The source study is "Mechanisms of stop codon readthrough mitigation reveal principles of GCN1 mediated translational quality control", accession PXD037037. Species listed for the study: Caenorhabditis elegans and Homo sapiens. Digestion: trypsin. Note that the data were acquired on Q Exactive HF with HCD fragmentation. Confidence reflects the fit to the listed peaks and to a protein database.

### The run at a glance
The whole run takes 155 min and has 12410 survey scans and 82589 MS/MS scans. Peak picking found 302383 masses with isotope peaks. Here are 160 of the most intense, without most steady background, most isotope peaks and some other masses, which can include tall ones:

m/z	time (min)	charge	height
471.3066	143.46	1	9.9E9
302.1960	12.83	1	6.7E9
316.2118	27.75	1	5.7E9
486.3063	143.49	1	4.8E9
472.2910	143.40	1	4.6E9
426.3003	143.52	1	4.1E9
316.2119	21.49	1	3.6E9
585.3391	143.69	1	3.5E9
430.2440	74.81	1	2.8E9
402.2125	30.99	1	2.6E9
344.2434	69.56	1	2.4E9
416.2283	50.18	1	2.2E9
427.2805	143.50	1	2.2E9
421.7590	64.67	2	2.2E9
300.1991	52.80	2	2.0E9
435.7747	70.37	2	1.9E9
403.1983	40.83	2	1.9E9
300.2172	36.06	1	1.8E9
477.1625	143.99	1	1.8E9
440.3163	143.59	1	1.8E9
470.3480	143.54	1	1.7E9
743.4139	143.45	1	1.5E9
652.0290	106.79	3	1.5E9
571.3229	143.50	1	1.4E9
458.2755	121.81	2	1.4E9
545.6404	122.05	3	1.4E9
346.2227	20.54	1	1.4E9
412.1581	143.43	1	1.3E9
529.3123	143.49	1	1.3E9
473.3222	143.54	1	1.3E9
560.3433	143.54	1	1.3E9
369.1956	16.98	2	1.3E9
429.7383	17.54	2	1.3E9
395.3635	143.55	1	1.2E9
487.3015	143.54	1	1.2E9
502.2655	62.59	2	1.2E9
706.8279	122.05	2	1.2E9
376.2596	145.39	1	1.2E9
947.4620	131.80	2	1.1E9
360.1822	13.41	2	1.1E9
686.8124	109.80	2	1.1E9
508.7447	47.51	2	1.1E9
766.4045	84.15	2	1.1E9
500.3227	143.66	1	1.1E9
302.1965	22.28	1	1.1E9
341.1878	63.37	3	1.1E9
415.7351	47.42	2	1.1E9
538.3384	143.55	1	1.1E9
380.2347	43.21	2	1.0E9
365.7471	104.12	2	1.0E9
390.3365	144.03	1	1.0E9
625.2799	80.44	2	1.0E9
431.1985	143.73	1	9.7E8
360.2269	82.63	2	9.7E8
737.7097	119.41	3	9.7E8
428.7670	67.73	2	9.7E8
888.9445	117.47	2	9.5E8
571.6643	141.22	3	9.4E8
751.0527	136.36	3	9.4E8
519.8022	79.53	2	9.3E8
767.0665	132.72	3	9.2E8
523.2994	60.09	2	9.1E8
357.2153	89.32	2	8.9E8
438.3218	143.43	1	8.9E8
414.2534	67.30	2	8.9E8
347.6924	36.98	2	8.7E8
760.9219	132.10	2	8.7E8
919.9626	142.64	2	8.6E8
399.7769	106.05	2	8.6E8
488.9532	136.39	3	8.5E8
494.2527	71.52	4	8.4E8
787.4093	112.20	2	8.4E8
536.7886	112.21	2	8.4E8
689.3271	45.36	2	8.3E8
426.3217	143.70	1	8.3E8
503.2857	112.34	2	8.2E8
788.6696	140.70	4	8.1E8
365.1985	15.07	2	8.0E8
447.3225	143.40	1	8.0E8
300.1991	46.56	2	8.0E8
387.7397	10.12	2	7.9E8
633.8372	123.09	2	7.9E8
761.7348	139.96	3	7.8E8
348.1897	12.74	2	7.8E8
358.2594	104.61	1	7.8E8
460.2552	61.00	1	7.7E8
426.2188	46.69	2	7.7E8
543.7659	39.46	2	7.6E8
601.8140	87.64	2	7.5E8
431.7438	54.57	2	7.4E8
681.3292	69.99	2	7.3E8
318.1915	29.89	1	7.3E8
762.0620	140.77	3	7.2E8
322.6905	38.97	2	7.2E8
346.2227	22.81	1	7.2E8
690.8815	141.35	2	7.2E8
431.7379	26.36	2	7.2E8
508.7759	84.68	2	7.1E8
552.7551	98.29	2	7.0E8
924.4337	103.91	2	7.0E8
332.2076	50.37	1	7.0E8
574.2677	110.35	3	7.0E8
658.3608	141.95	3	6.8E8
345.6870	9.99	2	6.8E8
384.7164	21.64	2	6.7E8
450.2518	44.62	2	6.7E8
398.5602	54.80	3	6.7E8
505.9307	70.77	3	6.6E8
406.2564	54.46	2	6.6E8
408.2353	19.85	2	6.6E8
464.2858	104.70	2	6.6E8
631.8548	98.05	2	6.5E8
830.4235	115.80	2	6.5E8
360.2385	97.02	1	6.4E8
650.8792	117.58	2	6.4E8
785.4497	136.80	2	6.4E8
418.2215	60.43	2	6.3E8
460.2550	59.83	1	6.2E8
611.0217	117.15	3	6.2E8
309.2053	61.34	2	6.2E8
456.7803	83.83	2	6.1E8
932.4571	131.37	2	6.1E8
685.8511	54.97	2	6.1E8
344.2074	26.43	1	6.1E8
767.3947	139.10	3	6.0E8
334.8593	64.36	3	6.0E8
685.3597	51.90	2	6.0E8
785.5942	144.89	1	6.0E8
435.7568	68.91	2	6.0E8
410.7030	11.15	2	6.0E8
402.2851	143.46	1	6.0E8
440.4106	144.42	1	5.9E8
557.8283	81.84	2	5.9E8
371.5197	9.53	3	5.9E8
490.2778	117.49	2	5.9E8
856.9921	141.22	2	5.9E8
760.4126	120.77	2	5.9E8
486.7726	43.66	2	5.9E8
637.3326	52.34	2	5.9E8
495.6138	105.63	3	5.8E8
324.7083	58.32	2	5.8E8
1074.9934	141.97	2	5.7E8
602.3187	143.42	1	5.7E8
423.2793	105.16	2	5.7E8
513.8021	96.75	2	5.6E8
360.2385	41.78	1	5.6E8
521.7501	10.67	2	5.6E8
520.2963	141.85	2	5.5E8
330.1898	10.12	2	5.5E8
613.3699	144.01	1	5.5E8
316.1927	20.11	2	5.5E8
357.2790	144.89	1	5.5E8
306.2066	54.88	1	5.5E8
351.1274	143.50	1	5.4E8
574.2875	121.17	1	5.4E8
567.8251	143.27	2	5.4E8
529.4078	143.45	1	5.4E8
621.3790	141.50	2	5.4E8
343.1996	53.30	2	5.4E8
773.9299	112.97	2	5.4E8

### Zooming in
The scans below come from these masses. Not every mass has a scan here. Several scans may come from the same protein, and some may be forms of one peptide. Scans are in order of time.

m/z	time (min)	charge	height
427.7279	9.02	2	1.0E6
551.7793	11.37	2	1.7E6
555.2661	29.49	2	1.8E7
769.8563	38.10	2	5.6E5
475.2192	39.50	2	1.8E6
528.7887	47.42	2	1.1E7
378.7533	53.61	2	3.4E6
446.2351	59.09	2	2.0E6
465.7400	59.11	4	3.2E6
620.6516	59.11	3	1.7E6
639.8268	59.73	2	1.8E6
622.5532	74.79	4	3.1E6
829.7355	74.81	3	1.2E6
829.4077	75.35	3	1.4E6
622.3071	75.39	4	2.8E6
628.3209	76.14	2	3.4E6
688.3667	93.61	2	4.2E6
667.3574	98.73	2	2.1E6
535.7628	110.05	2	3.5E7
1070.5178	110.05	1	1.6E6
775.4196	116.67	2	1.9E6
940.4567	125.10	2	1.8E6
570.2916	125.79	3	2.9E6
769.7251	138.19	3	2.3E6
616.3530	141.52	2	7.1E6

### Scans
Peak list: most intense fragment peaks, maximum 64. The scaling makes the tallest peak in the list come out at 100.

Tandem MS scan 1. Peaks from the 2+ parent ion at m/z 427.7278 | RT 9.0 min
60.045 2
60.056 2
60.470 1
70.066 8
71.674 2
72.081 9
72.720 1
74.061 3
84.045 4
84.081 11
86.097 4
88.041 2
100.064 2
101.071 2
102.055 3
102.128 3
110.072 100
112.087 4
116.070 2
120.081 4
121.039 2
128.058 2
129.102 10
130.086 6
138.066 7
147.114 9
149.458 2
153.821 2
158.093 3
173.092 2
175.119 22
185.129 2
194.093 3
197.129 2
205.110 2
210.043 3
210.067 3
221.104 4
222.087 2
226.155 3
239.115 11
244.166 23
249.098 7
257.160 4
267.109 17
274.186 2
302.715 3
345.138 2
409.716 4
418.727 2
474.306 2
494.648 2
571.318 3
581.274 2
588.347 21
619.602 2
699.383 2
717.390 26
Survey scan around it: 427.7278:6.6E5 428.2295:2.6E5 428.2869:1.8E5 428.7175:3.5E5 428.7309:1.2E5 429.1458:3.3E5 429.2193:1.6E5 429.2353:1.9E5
Peak assignments: y1+ (175.119); y2+ (274.186); y4+ (474.306); y5+ (588.347); y6+ (717.390); b2+ (267.109); b5+ (581.274); y1-NH3+ (158.093); y2-NH3+ (257.160); y5-NH3+ (571.318); y6-H2O+ (699.383); b2-H2O+ (249.098); a2+ (239.115); precursor-H2O++ (418.727); imm. V (72.081); imm. T (74.061); imm. E-H2O (84.045); imm. E (102.055); imm. H (110.072); imm. R-NH3 (112.087)
Sequence: HENTVVR
How sure: 0.98
From: Calcium/calmodulin-dependent protein kinase type II (unc-43, O62305)

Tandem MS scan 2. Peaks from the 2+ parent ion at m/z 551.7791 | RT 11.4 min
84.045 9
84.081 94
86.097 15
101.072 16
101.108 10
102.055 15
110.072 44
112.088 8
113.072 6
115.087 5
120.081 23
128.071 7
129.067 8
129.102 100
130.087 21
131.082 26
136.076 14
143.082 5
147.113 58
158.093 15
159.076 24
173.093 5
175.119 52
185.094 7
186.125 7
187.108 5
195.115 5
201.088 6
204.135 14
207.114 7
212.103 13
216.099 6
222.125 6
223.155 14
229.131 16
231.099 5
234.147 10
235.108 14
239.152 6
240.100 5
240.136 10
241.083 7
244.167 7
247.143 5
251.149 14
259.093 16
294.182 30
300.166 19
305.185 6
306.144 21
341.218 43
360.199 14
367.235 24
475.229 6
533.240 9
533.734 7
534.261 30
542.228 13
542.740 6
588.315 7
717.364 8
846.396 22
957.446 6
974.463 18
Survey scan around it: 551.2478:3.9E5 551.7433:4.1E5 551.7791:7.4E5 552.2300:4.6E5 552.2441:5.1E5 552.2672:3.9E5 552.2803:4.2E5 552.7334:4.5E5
Peak assignments: y1+ (175.119); y3+ (360.199); y4+ (475.229); y5+ (588.315); y6+ (717.364); y7+ (846.396); y8+ (974.463); y1-NH3+ (158.093); y2-NH3+ (229.131); y8-NH3+ (957.446); b2-H2O+ (239.152); b2-NH3+ (240.136); a1+ (101.108); imm. E-H2O (84.045); imm. K-NH3 (84.081); imm. L/I (86.097); imm. Q (101.072); imm. E (102.055); imm. R-NH3 (112.088)
Sequence: KQEEIDNAR
How sure: 0.99
From: Histidine ammonia-lyase (haly-1, Q20502)

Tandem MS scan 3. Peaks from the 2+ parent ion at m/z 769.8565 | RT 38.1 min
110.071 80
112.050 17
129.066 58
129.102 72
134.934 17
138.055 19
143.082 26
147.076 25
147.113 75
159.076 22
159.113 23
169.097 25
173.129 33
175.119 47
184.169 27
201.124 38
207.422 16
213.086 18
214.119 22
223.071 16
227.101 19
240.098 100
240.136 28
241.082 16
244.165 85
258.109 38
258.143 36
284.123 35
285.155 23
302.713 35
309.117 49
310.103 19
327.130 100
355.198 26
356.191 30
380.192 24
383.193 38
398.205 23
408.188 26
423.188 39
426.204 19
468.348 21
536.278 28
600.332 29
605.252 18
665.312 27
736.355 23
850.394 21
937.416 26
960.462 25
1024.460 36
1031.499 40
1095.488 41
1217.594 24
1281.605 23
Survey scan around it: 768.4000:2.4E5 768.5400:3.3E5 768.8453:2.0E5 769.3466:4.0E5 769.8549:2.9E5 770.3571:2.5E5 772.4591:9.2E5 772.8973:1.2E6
Peak assignments: y1+ (147.113); y3+ (423.188); y4+ (536.278); y5+ (665.312); y6+ (736.355); y7+ (850.394); y8+ (937.416); y9+ (1024.460); y10+ (1095.488); y12+ (1281.605); b2+ (258.109); y1-H2O+ (129.102); y2-H2O+ (258.143); y9-CH4SO+ (960.462); y10-CH4SO+ (1031.499); y12-CH4SO+ (1217.594); b2-H2O+ (240.098); b2-NH3+ (241.082); b3-H2O+ (327.130); b4-H2O+ (426.204)
Sequence: EQSVASSNAEIM[+15.9949]EK
How sure: 0.99
From: E3 ubiquitin-protein ligase kcmf-1 (kcmf-1, P34664)

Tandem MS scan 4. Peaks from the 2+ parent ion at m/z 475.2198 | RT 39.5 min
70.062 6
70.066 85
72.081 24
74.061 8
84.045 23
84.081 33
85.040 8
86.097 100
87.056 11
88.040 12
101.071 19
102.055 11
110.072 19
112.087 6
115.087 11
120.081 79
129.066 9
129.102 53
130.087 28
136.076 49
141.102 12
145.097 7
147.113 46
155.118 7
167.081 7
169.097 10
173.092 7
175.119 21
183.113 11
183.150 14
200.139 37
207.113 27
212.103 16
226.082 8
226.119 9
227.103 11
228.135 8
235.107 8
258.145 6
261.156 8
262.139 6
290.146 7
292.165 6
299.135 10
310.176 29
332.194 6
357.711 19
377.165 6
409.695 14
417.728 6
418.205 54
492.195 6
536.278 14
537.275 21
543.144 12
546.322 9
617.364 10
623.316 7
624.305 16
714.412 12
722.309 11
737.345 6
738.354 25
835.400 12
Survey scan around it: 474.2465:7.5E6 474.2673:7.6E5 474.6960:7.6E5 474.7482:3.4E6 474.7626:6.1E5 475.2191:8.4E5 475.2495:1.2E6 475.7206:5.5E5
Peak assignments: y1+ (147.113); y2+ (262.139); y3+ (377.165); y4+ (492.195); y6+ (722.309); y7+ (835.400); y7++ (418.205); b2+ (228.135); y1-H2O+ (129.102); y1-NH3+ (130.087); b3-NH3+ (310.176); a1+ (87.056); a2+ (200.139); imm. V (72.081); imm. K-NH3 (84.081); imm. L/I (86.097); imm. D (88.040)
Sequence: NLVMDDDK
How sure: 0.99
From: K+/Cl-Cotransporter (kcc-1, S6FWN4)

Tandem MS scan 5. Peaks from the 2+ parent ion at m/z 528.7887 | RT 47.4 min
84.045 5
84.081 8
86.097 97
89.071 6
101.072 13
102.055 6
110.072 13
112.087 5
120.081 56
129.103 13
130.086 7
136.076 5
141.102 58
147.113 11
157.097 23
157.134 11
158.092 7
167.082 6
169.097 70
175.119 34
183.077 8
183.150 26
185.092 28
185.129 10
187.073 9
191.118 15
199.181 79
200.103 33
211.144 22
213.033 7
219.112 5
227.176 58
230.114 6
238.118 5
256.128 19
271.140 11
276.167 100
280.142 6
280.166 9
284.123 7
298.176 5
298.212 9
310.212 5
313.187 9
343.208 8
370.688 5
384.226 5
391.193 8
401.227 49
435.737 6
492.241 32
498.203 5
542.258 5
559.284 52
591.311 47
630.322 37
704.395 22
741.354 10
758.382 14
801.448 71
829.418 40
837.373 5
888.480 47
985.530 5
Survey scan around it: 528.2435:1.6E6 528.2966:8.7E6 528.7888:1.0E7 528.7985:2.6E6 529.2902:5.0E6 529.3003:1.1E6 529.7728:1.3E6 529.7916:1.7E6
Peak assignments: y1+ (175.119); y3+ (391.193); y4+ (492.241); y5+ (591.311); y6+ (704.395); y7+ (801.448); y7++ (401.227); y8+ (888.480); y9+ (985.530); b2+ (169.097); b3+ (256.128); y1-NH3+ (158.092); y8-H2O++ (435.737); b3-H2O+ (238.118); a2+ (141.102); int PS-CO (157.097); int PS-H2O (167.082); int PL-CO (183.150); int PS (185.092); int PL (211.144); int SPL-H2O (280.166); int SPL (298.176); int PLV (310.212); imm. E-H2O (84.045); imm. L/I (86.097); imm. E (102.055); imm. R-NH3 (112.087)
Sequence: APSPLVTSER
How sure: 0.99
From: K+/Cl-Cotransporter (kcc-1, S6FWN4)

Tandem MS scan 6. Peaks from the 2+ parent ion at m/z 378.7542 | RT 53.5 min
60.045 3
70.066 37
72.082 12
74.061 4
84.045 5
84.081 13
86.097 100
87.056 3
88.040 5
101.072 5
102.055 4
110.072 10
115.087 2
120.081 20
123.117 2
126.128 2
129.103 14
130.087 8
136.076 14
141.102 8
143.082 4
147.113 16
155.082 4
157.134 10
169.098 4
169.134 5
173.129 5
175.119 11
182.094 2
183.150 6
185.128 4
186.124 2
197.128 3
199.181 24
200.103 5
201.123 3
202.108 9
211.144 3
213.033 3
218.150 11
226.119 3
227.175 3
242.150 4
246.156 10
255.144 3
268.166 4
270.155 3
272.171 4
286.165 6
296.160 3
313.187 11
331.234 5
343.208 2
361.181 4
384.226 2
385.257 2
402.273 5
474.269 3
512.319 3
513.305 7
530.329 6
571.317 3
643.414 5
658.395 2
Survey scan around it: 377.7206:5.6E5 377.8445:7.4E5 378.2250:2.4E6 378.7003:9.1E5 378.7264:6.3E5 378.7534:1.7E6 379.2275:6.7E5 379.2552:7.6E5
Peak assignments: y1+ (147.113); y2+ (218.150); y3+ (331.234); y4+ (402.273); y5+ (530.329); y6+ (643.414); b2+ (227.175); y1-H2O+ (129.103); y1-NH3+ (130.087); y2-NH3+ (201.123); y5-NH3+ (513.305); a2+ (199.181); int LQA (313.187); int QAIA (384.226); imm. Q-NH3 (84.045); imm. K-NH3 (84.081); imm. L/I (86.097); imm. Q (101.072)
Sequence: LLQAIAK
How sure: 0.98
From: K+/Cl-Cotransporter (kcc-1, S6FWN4) (or a close relative)

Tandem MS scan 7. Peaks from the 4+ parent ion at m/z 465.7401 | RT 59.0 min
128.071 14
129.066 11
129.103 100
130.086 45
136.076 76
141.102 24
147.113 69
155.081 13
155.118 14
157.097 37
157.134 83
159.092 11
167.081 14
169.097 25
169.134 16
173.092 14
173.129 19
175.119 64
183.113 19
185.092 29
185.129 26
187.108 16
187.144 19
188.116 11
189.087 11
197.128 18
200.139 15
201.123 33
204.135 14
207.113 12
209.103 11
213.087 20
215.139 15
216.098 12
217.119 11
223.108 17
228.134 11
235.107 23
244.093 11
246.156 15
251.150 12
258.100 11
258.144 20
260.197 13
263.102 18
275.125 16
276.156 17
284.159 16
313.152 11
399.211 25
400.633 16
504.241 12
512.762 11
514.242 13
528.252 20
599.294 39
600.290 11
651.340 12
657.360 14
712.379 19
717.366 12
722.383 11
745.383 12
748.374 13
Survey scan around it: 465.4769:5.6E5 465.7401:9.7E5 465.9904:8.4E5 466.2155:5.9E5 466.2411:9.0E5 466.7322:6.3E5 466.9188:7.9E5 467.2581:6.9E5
Peak assignments: y1+ (175.119); y3+ (399.211); y4+ (528.252); y5+ (599.294); y6+ (712.379); y9++ (512.762); b2+ (185.129); b6+ (651.340); b7+ (722.383); a2+ (157.134); int PSQ (313.152)
Sequence: ALLHSEANPSQIAESHR
How sure: 0.99
From: Histidine ammonia-lyase (haly-1, Q20502)

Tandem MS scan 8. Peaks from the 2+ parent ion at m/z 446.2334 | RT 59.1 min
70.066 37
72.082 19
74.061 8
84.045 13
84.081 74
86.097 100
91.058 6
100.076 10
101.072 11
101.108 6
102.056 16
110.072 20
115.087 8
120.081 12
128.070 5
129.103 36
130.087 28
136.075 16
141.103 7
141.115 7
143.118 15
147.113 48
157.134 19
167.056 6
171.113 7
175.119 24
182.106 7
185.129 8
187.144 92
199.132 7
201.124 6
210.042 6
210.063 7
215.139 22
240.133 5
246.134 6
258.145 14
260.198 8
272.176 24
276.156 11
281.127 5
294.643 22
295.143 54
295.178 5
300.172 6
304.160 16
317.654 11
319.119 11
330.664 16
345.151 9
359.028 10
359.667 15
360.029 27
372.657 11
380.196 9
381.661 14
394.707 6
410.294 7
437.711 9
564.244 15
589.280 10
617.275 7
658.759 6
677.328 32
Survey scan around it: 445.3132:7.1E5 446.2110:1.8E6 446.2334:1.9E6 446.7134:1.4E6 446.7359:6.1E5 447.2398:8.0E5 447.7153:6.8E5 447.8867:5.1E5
Peak assignments: y1+ (175.119); y2+ (304.160); y4+ (564.244); y5+ (677.328); b2+ (215.139); a1+ (74.061); a2+ (187.144); imm. E-H2O (84.045); imm. L/I (86.097); imm. E (102.056)
Sequence: TLLMEER
How sure: 0.90
From: K+/Cl-Cotransporter (kcc-1, S6FWN4)

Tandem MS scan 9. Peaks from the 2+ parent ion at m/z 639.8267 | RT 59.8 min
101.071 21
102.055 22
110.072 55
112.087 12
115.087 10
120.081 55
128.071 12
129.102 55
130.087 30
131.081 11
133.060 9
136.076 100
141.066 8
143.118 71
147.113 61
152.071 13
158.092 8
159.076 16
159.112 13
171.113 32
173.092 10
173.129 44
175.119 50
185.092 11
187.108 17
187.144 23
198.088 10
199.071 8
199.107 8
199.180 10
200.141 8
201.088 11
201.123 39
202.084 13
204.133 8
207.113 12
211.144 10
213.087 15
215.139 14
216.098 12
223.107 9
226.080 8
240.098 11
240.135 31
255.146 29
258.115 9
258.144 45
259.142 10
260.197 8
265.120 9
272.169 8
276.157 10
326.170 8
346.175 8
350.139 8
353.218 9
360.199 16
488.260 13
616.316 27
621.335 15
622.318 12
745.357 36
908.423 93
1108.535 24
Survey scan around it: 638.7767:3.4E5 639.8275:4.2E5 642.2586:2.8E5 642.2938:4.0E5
Peak assignments: y1+ (175.119); y4+ (360.199); y5+ (488.260); y6+ (616.316); y7+ (745.357); y8+ (908.423); y10+ (1108.535); b2+ (171.113); b3+ (258.144); y1-NH3+ (158.092); b3-H2O+ (240.135); b4-H2O+ (353.218); a2+ (143.118); imm. Q (101.071); imm. E (102.055); imm. R-NH3 (112.087); imm. Y (136.076)
Sequence: GISIYEQQGGAR
How sure: 0.99
From: FERM domain (Protein4.1-ezrin-radixin-moesin) family (frm-5.1, A0A8S4QC08)

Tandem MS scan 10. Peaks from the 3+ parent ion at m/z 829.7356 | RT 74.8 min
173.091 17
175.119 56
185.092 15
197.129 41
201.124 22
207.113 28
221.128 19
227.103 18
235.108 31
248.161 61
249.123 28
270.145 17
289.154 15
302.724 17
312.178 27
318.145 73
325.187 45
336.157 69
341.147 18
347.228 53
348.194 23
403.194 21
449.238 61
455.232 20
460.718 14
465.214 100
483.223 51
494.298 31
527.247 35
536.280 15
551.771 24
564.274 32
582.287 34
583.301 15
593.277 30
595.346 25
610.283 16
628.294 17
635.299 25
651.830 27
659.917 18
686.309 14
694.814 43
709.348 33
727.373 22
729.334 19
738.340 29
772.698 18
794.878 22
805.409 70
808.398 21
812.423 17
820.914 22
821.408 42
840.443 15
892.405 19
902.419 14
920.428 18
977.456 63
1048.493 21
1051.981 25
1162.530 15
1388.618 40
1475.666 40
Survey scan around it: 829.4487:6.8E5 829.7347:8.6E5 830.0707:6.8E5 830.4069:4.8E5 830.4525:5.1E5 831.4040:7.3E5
Peak assignments: y1+ (175.119); y2+ (312.178); y3+ (449.238); y4+ (564.274); y5+ (635.299); y7+ (805.409); y8+ (920.428); y8++ (460.718); y9+ (977.456); y10+ (1048.493); y11+ (1162.530); y13+ (1388.618); y13++ (694.814); y14+ (1475.666); y14++ (738.340); y15++ (794.878); b2+ (173.091); b3+ (270.145); y8-H2O+ (902.419); y13-NH3++ (686.309); y14-H2O++ (729.334); int PVQ (325.187); int PEN (341.147); int PVQSD (527.247); int PVQSDT (628.294)
Sequence: TAPVQSDTVISPENAGN[+0.9840]GLADHHR
How sure: 0.98
From: K+/Cl-Cotransporter (kcc-1, S6FWN4)

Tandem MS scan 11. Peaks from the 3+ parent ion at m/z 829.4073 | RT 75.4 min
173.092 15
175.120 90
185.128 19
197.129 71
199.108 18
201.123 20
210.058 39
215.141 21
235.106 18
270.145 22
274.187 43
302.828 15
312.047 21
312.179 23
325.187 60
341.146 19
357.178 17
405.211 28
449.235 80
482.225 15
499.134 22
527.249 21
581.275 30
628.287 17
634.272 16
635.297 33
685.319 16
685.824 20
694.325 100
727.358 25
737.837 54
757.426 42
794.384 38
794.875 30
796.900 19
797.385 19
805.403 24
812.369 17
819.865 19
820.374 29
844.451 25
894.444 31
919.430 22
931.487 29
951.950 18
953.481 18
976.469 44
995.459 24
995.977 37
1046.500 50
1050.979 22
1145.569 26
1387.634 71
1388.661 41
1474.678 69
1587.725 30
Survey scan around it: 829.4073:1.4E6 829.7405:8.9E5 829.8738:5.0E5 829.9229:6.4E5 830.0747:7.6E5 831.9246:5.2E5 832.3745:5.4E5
Compared with scan 10, this peptide measures about 0.98 Da lighter. Shared peaks include that scan's b2+, b3+, y1+, y2+, y3+, y5+ and y7+. Shifted by that mass, divided by the ion's charge: that scan's y9+ to 976.469, y13+ to 1387.634, y13++ to 694.325, y14+ to 1474.678, y14++ to 737.837.
Peak assignments: y1+ (175.120); y2+ (312.179); y3+ (449.235); y5+ (635.297); y7+ (805.403); y9+ (976.469); y11++ (581.275); y13+ (1387.634); y13++ (694.325); y14+ (1474.678); y14++ (737.837); y15++ (794.384); y17++ (894.444); y18++ (951.950); y19++ (995.459); b2+ (173.092); b3+ (270.145); y13-H2O++ (685.319); y13-NH3++ (685.824); y20-NH3++ (1050.979); int LA (185.128); int PV (197.129); int TV (201.123); int PVQ (325.187); int PEN (341.146); int GLAD (357.178)
Sequence: TAPVQSDTVISPENAGNGLADHHR
How sure: 0.99
From: K+/Cl-Cotransporter (kcc-1, S6FWN4)

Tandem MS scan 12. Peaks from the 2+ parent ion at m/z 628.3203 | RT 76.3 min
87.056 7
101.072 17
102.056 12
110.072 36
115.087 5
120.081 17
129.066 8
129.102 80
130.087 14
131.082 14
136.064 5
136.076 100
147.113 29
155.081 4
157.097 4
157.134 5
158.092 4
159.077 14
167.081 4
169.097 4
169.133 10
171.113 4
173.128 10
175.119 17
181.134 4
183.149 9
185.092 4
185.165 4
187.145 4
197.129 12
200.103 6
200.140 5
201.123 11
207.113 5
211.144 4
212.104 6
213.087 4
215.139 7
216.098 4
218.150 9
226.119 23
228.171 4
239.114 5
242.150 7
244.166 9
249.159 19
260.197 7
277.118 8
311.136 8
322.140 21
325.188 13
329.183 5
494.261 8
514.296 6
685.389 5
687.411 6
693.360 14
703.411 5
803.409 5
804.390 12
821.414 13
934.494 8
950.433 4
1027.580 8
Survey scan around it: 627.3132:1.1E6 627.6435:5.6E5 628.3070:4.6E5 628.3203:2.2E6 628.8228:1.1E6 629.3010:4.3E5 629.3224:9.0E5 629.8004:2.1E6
Peak assignments: y1+ (147.113); y2+ (218.150); y4+ (494.261); y6+ (693.360); y7+ (821.414); y8+ (934.494); b2+ (159.077); b3+ (322.140); y1-H2O+ (129.102); y1-NH3+ (130.087); y2-H2O+ (200.140); y2-NH3+ (201.123); y3-H2O+ (329.183); y7-H2O+ (803.409); y7-NH3+ (804.390); a2+ (131.082); imm. Q (101.072); imm. E (102.056); imm. F (120.081); imm. Y (136.076)
Sequence: SAYIQAQFEAK
How sure: 0.99
From: Guanine nucleotide-binding protein G(o) subunit alpha (goa-1, P51875)

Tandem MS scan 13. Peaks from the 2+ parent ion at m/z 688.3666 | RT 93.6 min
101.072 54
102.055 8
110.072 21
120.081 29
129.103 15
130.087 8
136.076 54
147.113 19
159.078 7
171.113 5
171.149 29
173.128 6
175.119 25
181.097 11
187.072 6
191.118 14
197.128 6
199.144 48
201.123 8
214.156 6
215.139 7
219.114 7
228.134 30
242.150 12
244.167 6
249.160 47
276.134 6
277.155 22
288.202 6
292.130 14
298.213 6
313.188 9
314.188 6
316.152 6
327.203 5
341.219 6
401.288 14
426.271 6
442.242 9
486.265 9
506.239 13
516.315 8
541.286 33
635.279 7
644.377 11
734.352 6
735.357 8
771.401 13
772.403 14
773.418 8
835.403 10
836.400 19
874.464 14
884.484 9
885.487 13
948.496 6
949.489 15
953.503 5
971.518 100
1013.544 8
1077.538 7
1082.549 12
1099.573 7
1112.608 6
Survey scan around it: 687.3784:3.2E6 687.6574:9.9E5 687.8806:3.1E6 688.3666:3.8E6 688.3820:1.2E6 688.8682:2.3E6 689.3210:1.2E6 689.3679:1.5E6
Peak assignments: y1+ (175.119); y2+ (288.202); y3+ (401.288); y4+ (516.315); y5+ (644.377); y6+ (773.418); y7+ (874.464); y8+ (971.518); y8++ (486.265); y9+ (1099.573); b2+ (277.155); y8-H2O+ (953.503); y9-NH3+ (1082.549); y9-H2O++ (541.286); a2+ (249.160); imm. Q (101.072); imm. E (102.055); imm. Y (136.076)
Sequence: IYQPTEQDILR
How sure: 0.99
From: Guanine nucleotide-binding protein G(o) subunit alpha (goa-1, P51875)

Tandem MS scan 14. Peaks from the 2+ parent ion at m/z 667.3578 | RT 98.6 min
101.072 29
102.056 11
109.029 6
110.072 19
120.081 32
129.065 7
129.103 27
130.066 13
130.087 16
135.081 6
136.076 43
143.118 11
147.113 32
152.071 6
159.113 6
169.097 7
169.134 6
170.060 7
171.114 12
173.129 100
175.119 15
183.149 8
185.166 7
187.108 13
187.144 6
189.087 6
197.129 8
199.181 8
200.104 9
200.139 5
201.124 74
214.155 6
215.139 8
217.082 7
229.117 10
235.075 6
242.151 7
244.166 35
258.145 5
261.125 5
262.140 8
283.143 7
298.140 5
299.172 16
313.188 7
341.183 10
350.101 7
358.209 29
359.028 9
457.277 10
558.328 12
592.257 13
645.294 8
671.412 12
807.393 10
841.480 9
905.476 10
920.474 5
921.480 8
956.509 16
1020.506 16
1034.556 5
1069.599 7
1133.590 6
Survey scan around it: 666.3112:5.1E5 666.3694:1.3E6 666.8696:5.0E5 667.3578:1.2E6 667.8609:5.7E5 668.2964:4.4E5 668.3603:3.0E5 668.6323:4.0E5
Peak assignments: y1+ (147.113); y2+ (244.166); y3+ (358.209); y4+ (457.277); y5+ (558.328); y6+ (671.412); y8+ (905.476); y9+ (1020.506); y10+ (1133.590); b2+ (201.124); y1-H2O+ (129.103); y1-NH3+ (130.087); y3-NH3+ (341.183); y8-CH4SO+ (841.480); y9-CH4SO+ (956.509); b6-H2O+ (645.294); a2+ (173.129); int LT-CO (187.144); int LT-H2O (197.129); int LT (215.139); int ID (229.117); int SM[+15.9949] (235.075); int M[+15.9949]L (261.125); int DSM[+15.9949] (350.101)
Sequence: SLIDSM[+15.9949]LTVNPK
How sure: 0.99
From: Calcium/calmodulin-dependent protein kinase type II (unc-43, O62305)

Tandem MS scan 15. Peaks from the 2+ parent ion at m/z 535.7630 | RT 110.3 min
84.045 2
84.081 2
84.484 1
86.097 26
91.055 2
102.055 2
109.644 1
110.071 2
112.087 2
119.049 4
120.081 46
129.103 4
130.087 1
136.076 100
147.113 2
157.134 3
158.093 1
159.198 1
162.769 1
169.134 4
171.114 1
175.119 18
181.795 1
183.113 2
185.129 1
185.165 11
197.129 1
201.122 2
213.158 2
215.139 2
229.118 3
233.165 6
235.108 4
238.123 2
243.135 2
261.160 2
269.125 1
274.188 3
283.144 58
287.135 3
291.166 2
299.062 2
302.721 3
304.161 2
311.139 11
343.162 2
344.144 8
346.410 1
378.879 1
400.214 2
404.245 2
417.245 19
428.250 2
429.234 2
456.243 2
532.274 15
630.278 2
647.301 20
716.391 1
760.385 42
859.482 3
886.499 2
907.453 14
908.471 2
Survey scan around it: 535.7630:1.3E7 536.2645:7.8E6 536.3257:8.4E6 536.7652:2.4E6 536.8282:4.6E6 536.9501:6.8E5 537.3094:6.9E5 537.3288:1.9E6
Peak assignments: y1+ (175.119); y2+ (304.161); y3+ (417.245); y4+ (532.274); y5+ (647.301); y6+ (760.385); y7+ (907.453); b2+ (311.139); y1-NH3+ (158.093); y2-NH3+ (287.135); y5-NH3+ (630.278); a2+ (283.144); int LD-CO (201.122); int LE-CO (215.139); int LD (229.118); int FL-CO (233.165); int LE (243.135); int FL (261.160); int LDD (344.144); imm. E-H2O (84.045); imm. L/I (86.097); imm. E (102.055); imm. R-NH3 (112.087); imm. F (120.081); imm. Y (136.076)
Sequence: YFLDDLER
How sure: 0.99
From: Guanine nucleotide-binding protein G(o) subunit alpha (goa-1, P51875)

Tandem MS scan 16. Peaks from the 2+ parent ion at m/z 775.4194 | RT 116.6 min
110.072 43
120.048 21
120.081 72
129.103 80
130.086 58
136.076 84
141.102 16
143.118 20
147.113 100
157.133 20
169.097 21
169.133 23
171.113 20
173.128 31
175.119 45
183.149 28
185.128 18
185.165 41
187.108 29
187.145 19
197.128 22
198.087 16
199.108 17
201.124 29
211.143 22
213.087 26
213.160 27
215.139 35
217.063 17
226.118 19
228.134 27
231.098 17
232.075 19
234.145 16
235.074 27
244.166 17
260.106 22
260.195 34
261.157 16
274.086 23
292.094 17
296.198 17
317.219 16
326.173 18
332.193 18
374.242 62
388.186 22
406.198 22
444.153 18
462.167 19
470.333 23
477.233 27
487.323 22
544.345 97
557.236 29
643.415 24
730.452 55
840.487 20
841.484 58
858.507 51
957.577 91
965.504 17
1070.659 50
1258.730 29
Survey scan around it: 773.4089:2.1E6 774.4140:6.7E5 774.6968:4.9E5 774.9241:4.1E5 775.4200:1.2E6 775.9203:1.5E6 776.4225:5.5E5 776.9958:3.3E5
Peak assignments: y1+ (147.113); y2+ (260.195); y3+ (317.219); y4+ (374.242); y5+ (487.323); y6+ (544.345); y7+ (643.415); y8+ (730.452); y9+ (858.507); y10+ (957.577); y11+ (1070.659); y13+ (1258.730); b3+ (292.094); y1-H2O+ (129.103); y1-NH3+ (130.086); y9-H2O+ (840.487); y9-NH3+ (841.484); b3-H2O+ (274.086); b5-H2O+ (462.167); int GL-CO (143.118); int SV-H2O (169.097); int GL (171.113); int LV-CO (185.165); int SV (187.108); int TL-CO (187.145); int TL-H2O (197.128); int LV (213.160); int TL (215.139); int SM[+15.9949]-H2O (217.063); int VQ (228.134); int SM[+15.9949] (235.074)
Sequence: GSM[+15.9949]STLVQSVGLGGLK
How sure: 0.99
From: K+/Cl-Cotransporter (kcc-1, S6FWN4)

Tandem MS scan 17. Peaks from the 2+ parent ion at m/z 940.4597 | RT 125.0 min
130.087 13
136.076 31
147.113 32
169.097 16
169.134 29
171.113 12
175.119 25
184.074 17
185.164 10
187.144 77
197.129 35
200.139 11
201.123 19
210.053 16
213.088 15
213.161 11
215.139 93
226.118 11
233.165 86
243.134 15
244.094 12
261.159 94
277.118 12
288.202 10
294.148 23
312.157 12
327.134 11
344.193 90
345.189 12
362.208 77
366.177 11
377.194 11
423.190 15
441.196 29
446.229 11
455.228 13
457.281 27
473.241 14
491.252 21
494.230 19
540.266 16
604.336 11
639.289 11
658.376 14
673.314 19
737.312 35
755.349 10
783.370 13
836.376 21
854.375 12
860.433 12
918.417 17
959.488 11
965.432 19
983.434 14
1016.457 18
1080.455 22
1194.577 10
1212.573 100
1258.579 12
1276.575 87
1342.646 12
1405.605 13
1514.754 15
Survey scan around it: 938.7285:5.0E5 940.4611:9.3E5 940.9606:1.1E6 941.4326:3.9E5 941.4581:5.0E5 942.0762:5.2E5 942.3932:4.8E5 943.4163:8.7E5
Peak assignments: y1+ (147.113); y2+ (294.148); y3+ (423.190); y4+ (494.230); y6+ (737.312); y7+ (836.376); y8+ (965.432); y9+ (1080.455); y11+ (1276.575); y12+ (1405.605); b2+ (261.159); b3+ (362.208); b5+ (604.336); y1-NH3+ (130.087); y2-NH3+ (277.118); y6-CH4SO+ (673.314); y9-CH4SO+ (1016.457); y11-CH4SO+ (1212.573); b3-H2O+ (344.193); b4-H2O+ (457.281); a2+ (233.165); int PV-CO (169.134); int IT-CO (187.144); int PV (197.129); int IT (215.139); int LE (243.134); int NE (244.094); int PVD (312.157); int EPVD (441.196); int PVDEV (540.266)
Sequence: FITLEPVDEVNEAEM[+15.9949]K
How sure: 0.99
From: Phosphoethanolamine N-methyltransferase 1 (pmt-1, Q23552)

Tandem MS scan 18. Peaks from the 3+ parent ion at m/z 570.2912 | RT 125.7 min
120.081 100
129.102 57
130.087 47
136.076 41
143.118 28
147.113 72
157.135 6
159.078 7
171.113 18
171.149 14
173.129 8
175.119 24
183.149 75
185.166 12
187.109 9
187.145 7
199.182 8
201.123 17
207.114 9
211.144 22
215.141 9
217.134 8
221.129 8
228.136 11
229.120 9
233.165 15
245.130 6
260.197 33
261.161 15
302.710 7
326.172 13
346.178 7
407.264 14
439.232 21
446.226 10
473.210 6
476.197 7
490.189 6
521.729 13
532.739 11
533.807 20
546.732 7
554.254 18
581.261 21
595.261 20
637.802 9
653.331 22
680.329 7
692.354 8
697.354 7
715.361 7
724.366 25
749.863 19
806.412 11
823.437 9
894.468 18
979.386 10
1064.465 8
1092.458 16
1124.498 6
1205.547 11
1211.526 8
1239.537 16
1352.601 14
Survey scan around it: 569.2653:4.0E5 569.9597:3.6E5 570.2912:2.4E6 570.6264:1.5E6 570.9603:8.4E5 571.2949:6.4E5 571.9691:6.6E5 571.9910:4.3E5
Peak assignments: y1+ (147.113); y2+ (260.197); y3+ (407.264); y8++ (533.807); y11++ (692.354); y12++ (749.863); y13++ (806.412); b2+ (211.144); b3+ (326.172); b9++ (521.729); b10++ (595.261); y1-H2O+ (129.102); y1-NH3+ (130.087); a2+ (183.149); int LD-CO (201.123); int LD (229.120); int FL-CO (233.165); int FL (261.161); imm. F (120.081)
Sequence: PLDSDDERNFLFLK
How sure: 0.99
From: Small ribosomal subunit protein uS7m (mrps-7, Q95Q11)

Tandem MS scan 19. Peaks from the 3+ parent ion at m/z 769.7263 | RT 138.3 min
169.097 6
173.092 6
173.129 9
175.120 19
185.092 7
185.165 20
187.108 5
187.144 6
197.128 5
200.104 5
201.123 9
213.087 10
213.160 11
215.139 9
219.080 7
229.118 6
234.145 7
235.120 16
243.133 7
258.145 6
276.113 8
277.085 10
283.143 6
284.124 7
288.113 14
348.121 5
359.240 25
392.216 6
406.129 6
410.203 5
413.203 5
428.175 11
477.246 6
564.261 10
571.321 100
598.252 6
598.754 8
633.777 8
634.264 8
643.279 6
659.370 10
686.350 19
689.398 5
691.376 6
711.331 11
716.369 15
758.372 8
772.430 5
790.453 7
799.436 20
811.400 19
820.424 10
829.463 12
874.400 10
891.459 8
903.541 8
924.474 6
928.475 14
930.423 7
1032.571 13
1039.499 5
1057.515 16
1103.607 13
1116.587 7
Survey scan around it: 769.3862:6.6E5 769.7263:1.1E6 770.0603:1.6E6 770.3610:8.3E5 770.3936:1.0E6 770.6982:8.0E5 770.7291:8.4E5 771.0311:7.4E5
Peak assignments: y1+ (175.120); y3+ (359.240); y5+ (571.321); y6+ (686.350); y7+ (799.436); y8+ (928.475); y9+ (1057.515); y15++ (874.400); b2+ (213.160); b6+ (689.398); b7+ (790.453); b8+ (903.541); b9+ (1032.571); b10+ (1103.607); b14++ (811.400); y9-H2O+ (1039.499); b7-H2O+ (772.430); a2+ (185.165); int DP-CO (185.092); int TL-CO (187.144); int TL-H2O (197.128); int LD-CO (201.123); int DP (213.087); int TL (215.139); int AM[+15.9949] (219.080); int LD (229.118); int PH (235.120); int LE (243.133); int M[+15.9949]E (277.085); int PDA (284.124); int EAM[+15.9949] (348.121); int M[+15.9949]EE (406.129); int PHLE (477.246); int PHLETL (691.376)
Sequence: VLPHLETLEAM[+15.9949]EELDPDALR
How sure: 0.99
From: Histidine ammonia-lyase (haly-1, Q20502)

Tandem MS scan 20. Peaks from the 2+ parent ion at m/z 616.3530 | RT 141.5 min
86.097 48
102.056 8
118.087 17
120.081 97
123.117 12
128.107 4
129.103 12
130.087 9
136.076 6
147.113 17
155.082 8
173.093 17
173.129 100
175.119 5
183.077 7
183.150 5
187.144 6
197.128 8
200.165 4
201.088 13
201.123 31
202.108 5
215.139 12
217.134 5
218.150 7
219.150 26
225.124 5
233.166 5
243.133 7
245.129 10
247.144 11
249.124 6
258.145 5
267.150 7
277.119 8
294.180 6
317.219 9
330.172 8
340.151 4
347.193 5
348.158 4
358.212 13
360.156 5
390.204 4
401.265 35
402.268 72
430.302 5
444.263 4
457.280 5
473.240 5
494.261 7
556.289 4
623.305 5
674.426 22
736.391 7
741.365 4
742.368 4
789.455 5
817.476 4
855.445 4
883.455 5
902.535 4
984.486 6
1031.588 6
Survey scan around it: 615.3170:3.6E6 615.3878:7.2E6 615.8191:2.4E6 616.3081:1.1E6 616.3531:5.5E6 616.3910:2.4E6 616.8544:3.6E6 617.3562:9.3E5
Peak assignments: y1+ (147.113); y2+ (218.150); y3+ (317.219); y4+ (430.302); y6+ (674.426); y7+ (789.455); y8+ (902.535); y9+ (1031.588); b2+ (201.123); y1-H2O+ (129.103); y1-NH3+ (130.087); a2+ (173.129); int IE-CO (215.139); int PF-CO (217.134); int IE-H2O (225.124); int IE (243.133); int PF (245.129); int PFL (358.212); int DPF (360.156); int PFLV (457.280); int LDPF (473.240); imm. L/I (86.097); imm. E (102.056); imm. F (120.081)
Sequence: SIELDPFLVAK
How sure: 0.99
From: Small ribosomal subunit protein uS7m (mrps-7, Q95Q11)

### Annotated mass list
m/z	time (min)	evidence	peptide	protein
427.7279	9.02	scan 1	HENTVVR	unc-43
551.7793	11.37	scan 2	KQEEIDNAR	haly-1
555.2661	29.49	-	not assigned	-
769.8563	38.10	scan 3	EQSVASSNAEIM[+15.9949]EK	kcmf-1
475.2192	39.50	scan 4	NLVMDDDK	kcc-1
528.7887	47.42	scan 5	APSPLVTSER	kcc-1
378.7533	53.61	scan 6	LLQAIAK	kcc-1 (or a close relative)
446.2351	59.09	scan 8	TLLMEER	kcc-1
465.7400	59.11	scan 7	ALLHSEANPSQIAESHR	haly-1
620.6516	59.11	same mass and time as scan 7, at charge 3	ALLHSEANPSQIAESHR	haly-1
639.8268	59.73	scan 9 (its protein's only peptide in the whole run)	GISIYEQQGGAR	frm-5.1 (rests on one peptide)
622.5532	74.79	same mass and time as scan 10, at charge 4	TAPVQSDTVISPENAGN[+0.9840]GLADHHR	kcc-1
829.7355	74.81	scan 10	TAPVQSDTVISPENAGN[+0.9840]GLADHHR	kcc-1
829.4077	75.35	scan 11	TAPVQSDTVISPENAGNGLADHHR	kcc-1
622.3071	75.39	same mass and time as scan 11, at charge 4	TAPVQSDTVISPENAGNGLADHHR	kcc-1
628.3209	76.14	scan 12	SAYIQAQFEAK	goa-1
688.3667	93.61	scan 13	IYQPTEQDILR	goa-1
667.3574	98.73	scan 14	SLIDSM[+15.9949]LTVNPK	unc-43
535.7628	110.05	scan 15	YFLDDLER	goa-1
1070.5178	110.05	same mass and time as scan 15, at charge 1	YFLDDLER	goa-1
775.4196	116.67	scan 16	GSM[+15.9949]STLVQSVGLGGLK	kcc-1
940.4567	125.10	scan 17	FITLEPVDEVNEAEM[+15.9949]K	pmt-1
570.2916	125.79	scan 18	PLDSDDERNFLFLK	mrps-7
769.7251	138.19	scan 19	VLPHLETLEAM[+15.9949]EELDPDALR	haly-1
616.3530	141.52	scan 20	SIELDPFLVAK	mrps-7

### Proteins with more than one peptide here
- Scans 1 and 14: 2 peptides of Calcium/calmodulin-dependent protein kinase type II (unc-43, O62305). These scans cover residues 244-255 and 554-560 of its 720 residues.
- Scans 2, 7 and 19: 3 peptides of Histidine ammonia-lyase (haly-1, Q20502). These scans cover residues 91-99, 386-402 and 632-651 of its 677 residues.
- Scans 4, 5, 6, 8, 10, 11 and 16: 6 peptides of K+/Cl-Cotransporter (kcc-1, S6FWN4). These scans cover residues 88-119, 591-597, 841-856, 993-999 and 1026-1035 of its 1156 residues. 1 of the peptides could also come from a close relative.
- Scans 12, 13 and 15: 3 peptides of Guanine nucleotide-binding protein G(o) subunit alpha (goa-1, P51875). These scans cover residues 155-162, 167-177 and 301-311 of its 354 residues.
- Scans 18 and 20: 2 peptides of Small ribosomal subunit protein uS7m (mrps-7, Q95Q11). These scans cover residues 42-55 and 116-126 of its 222 residues.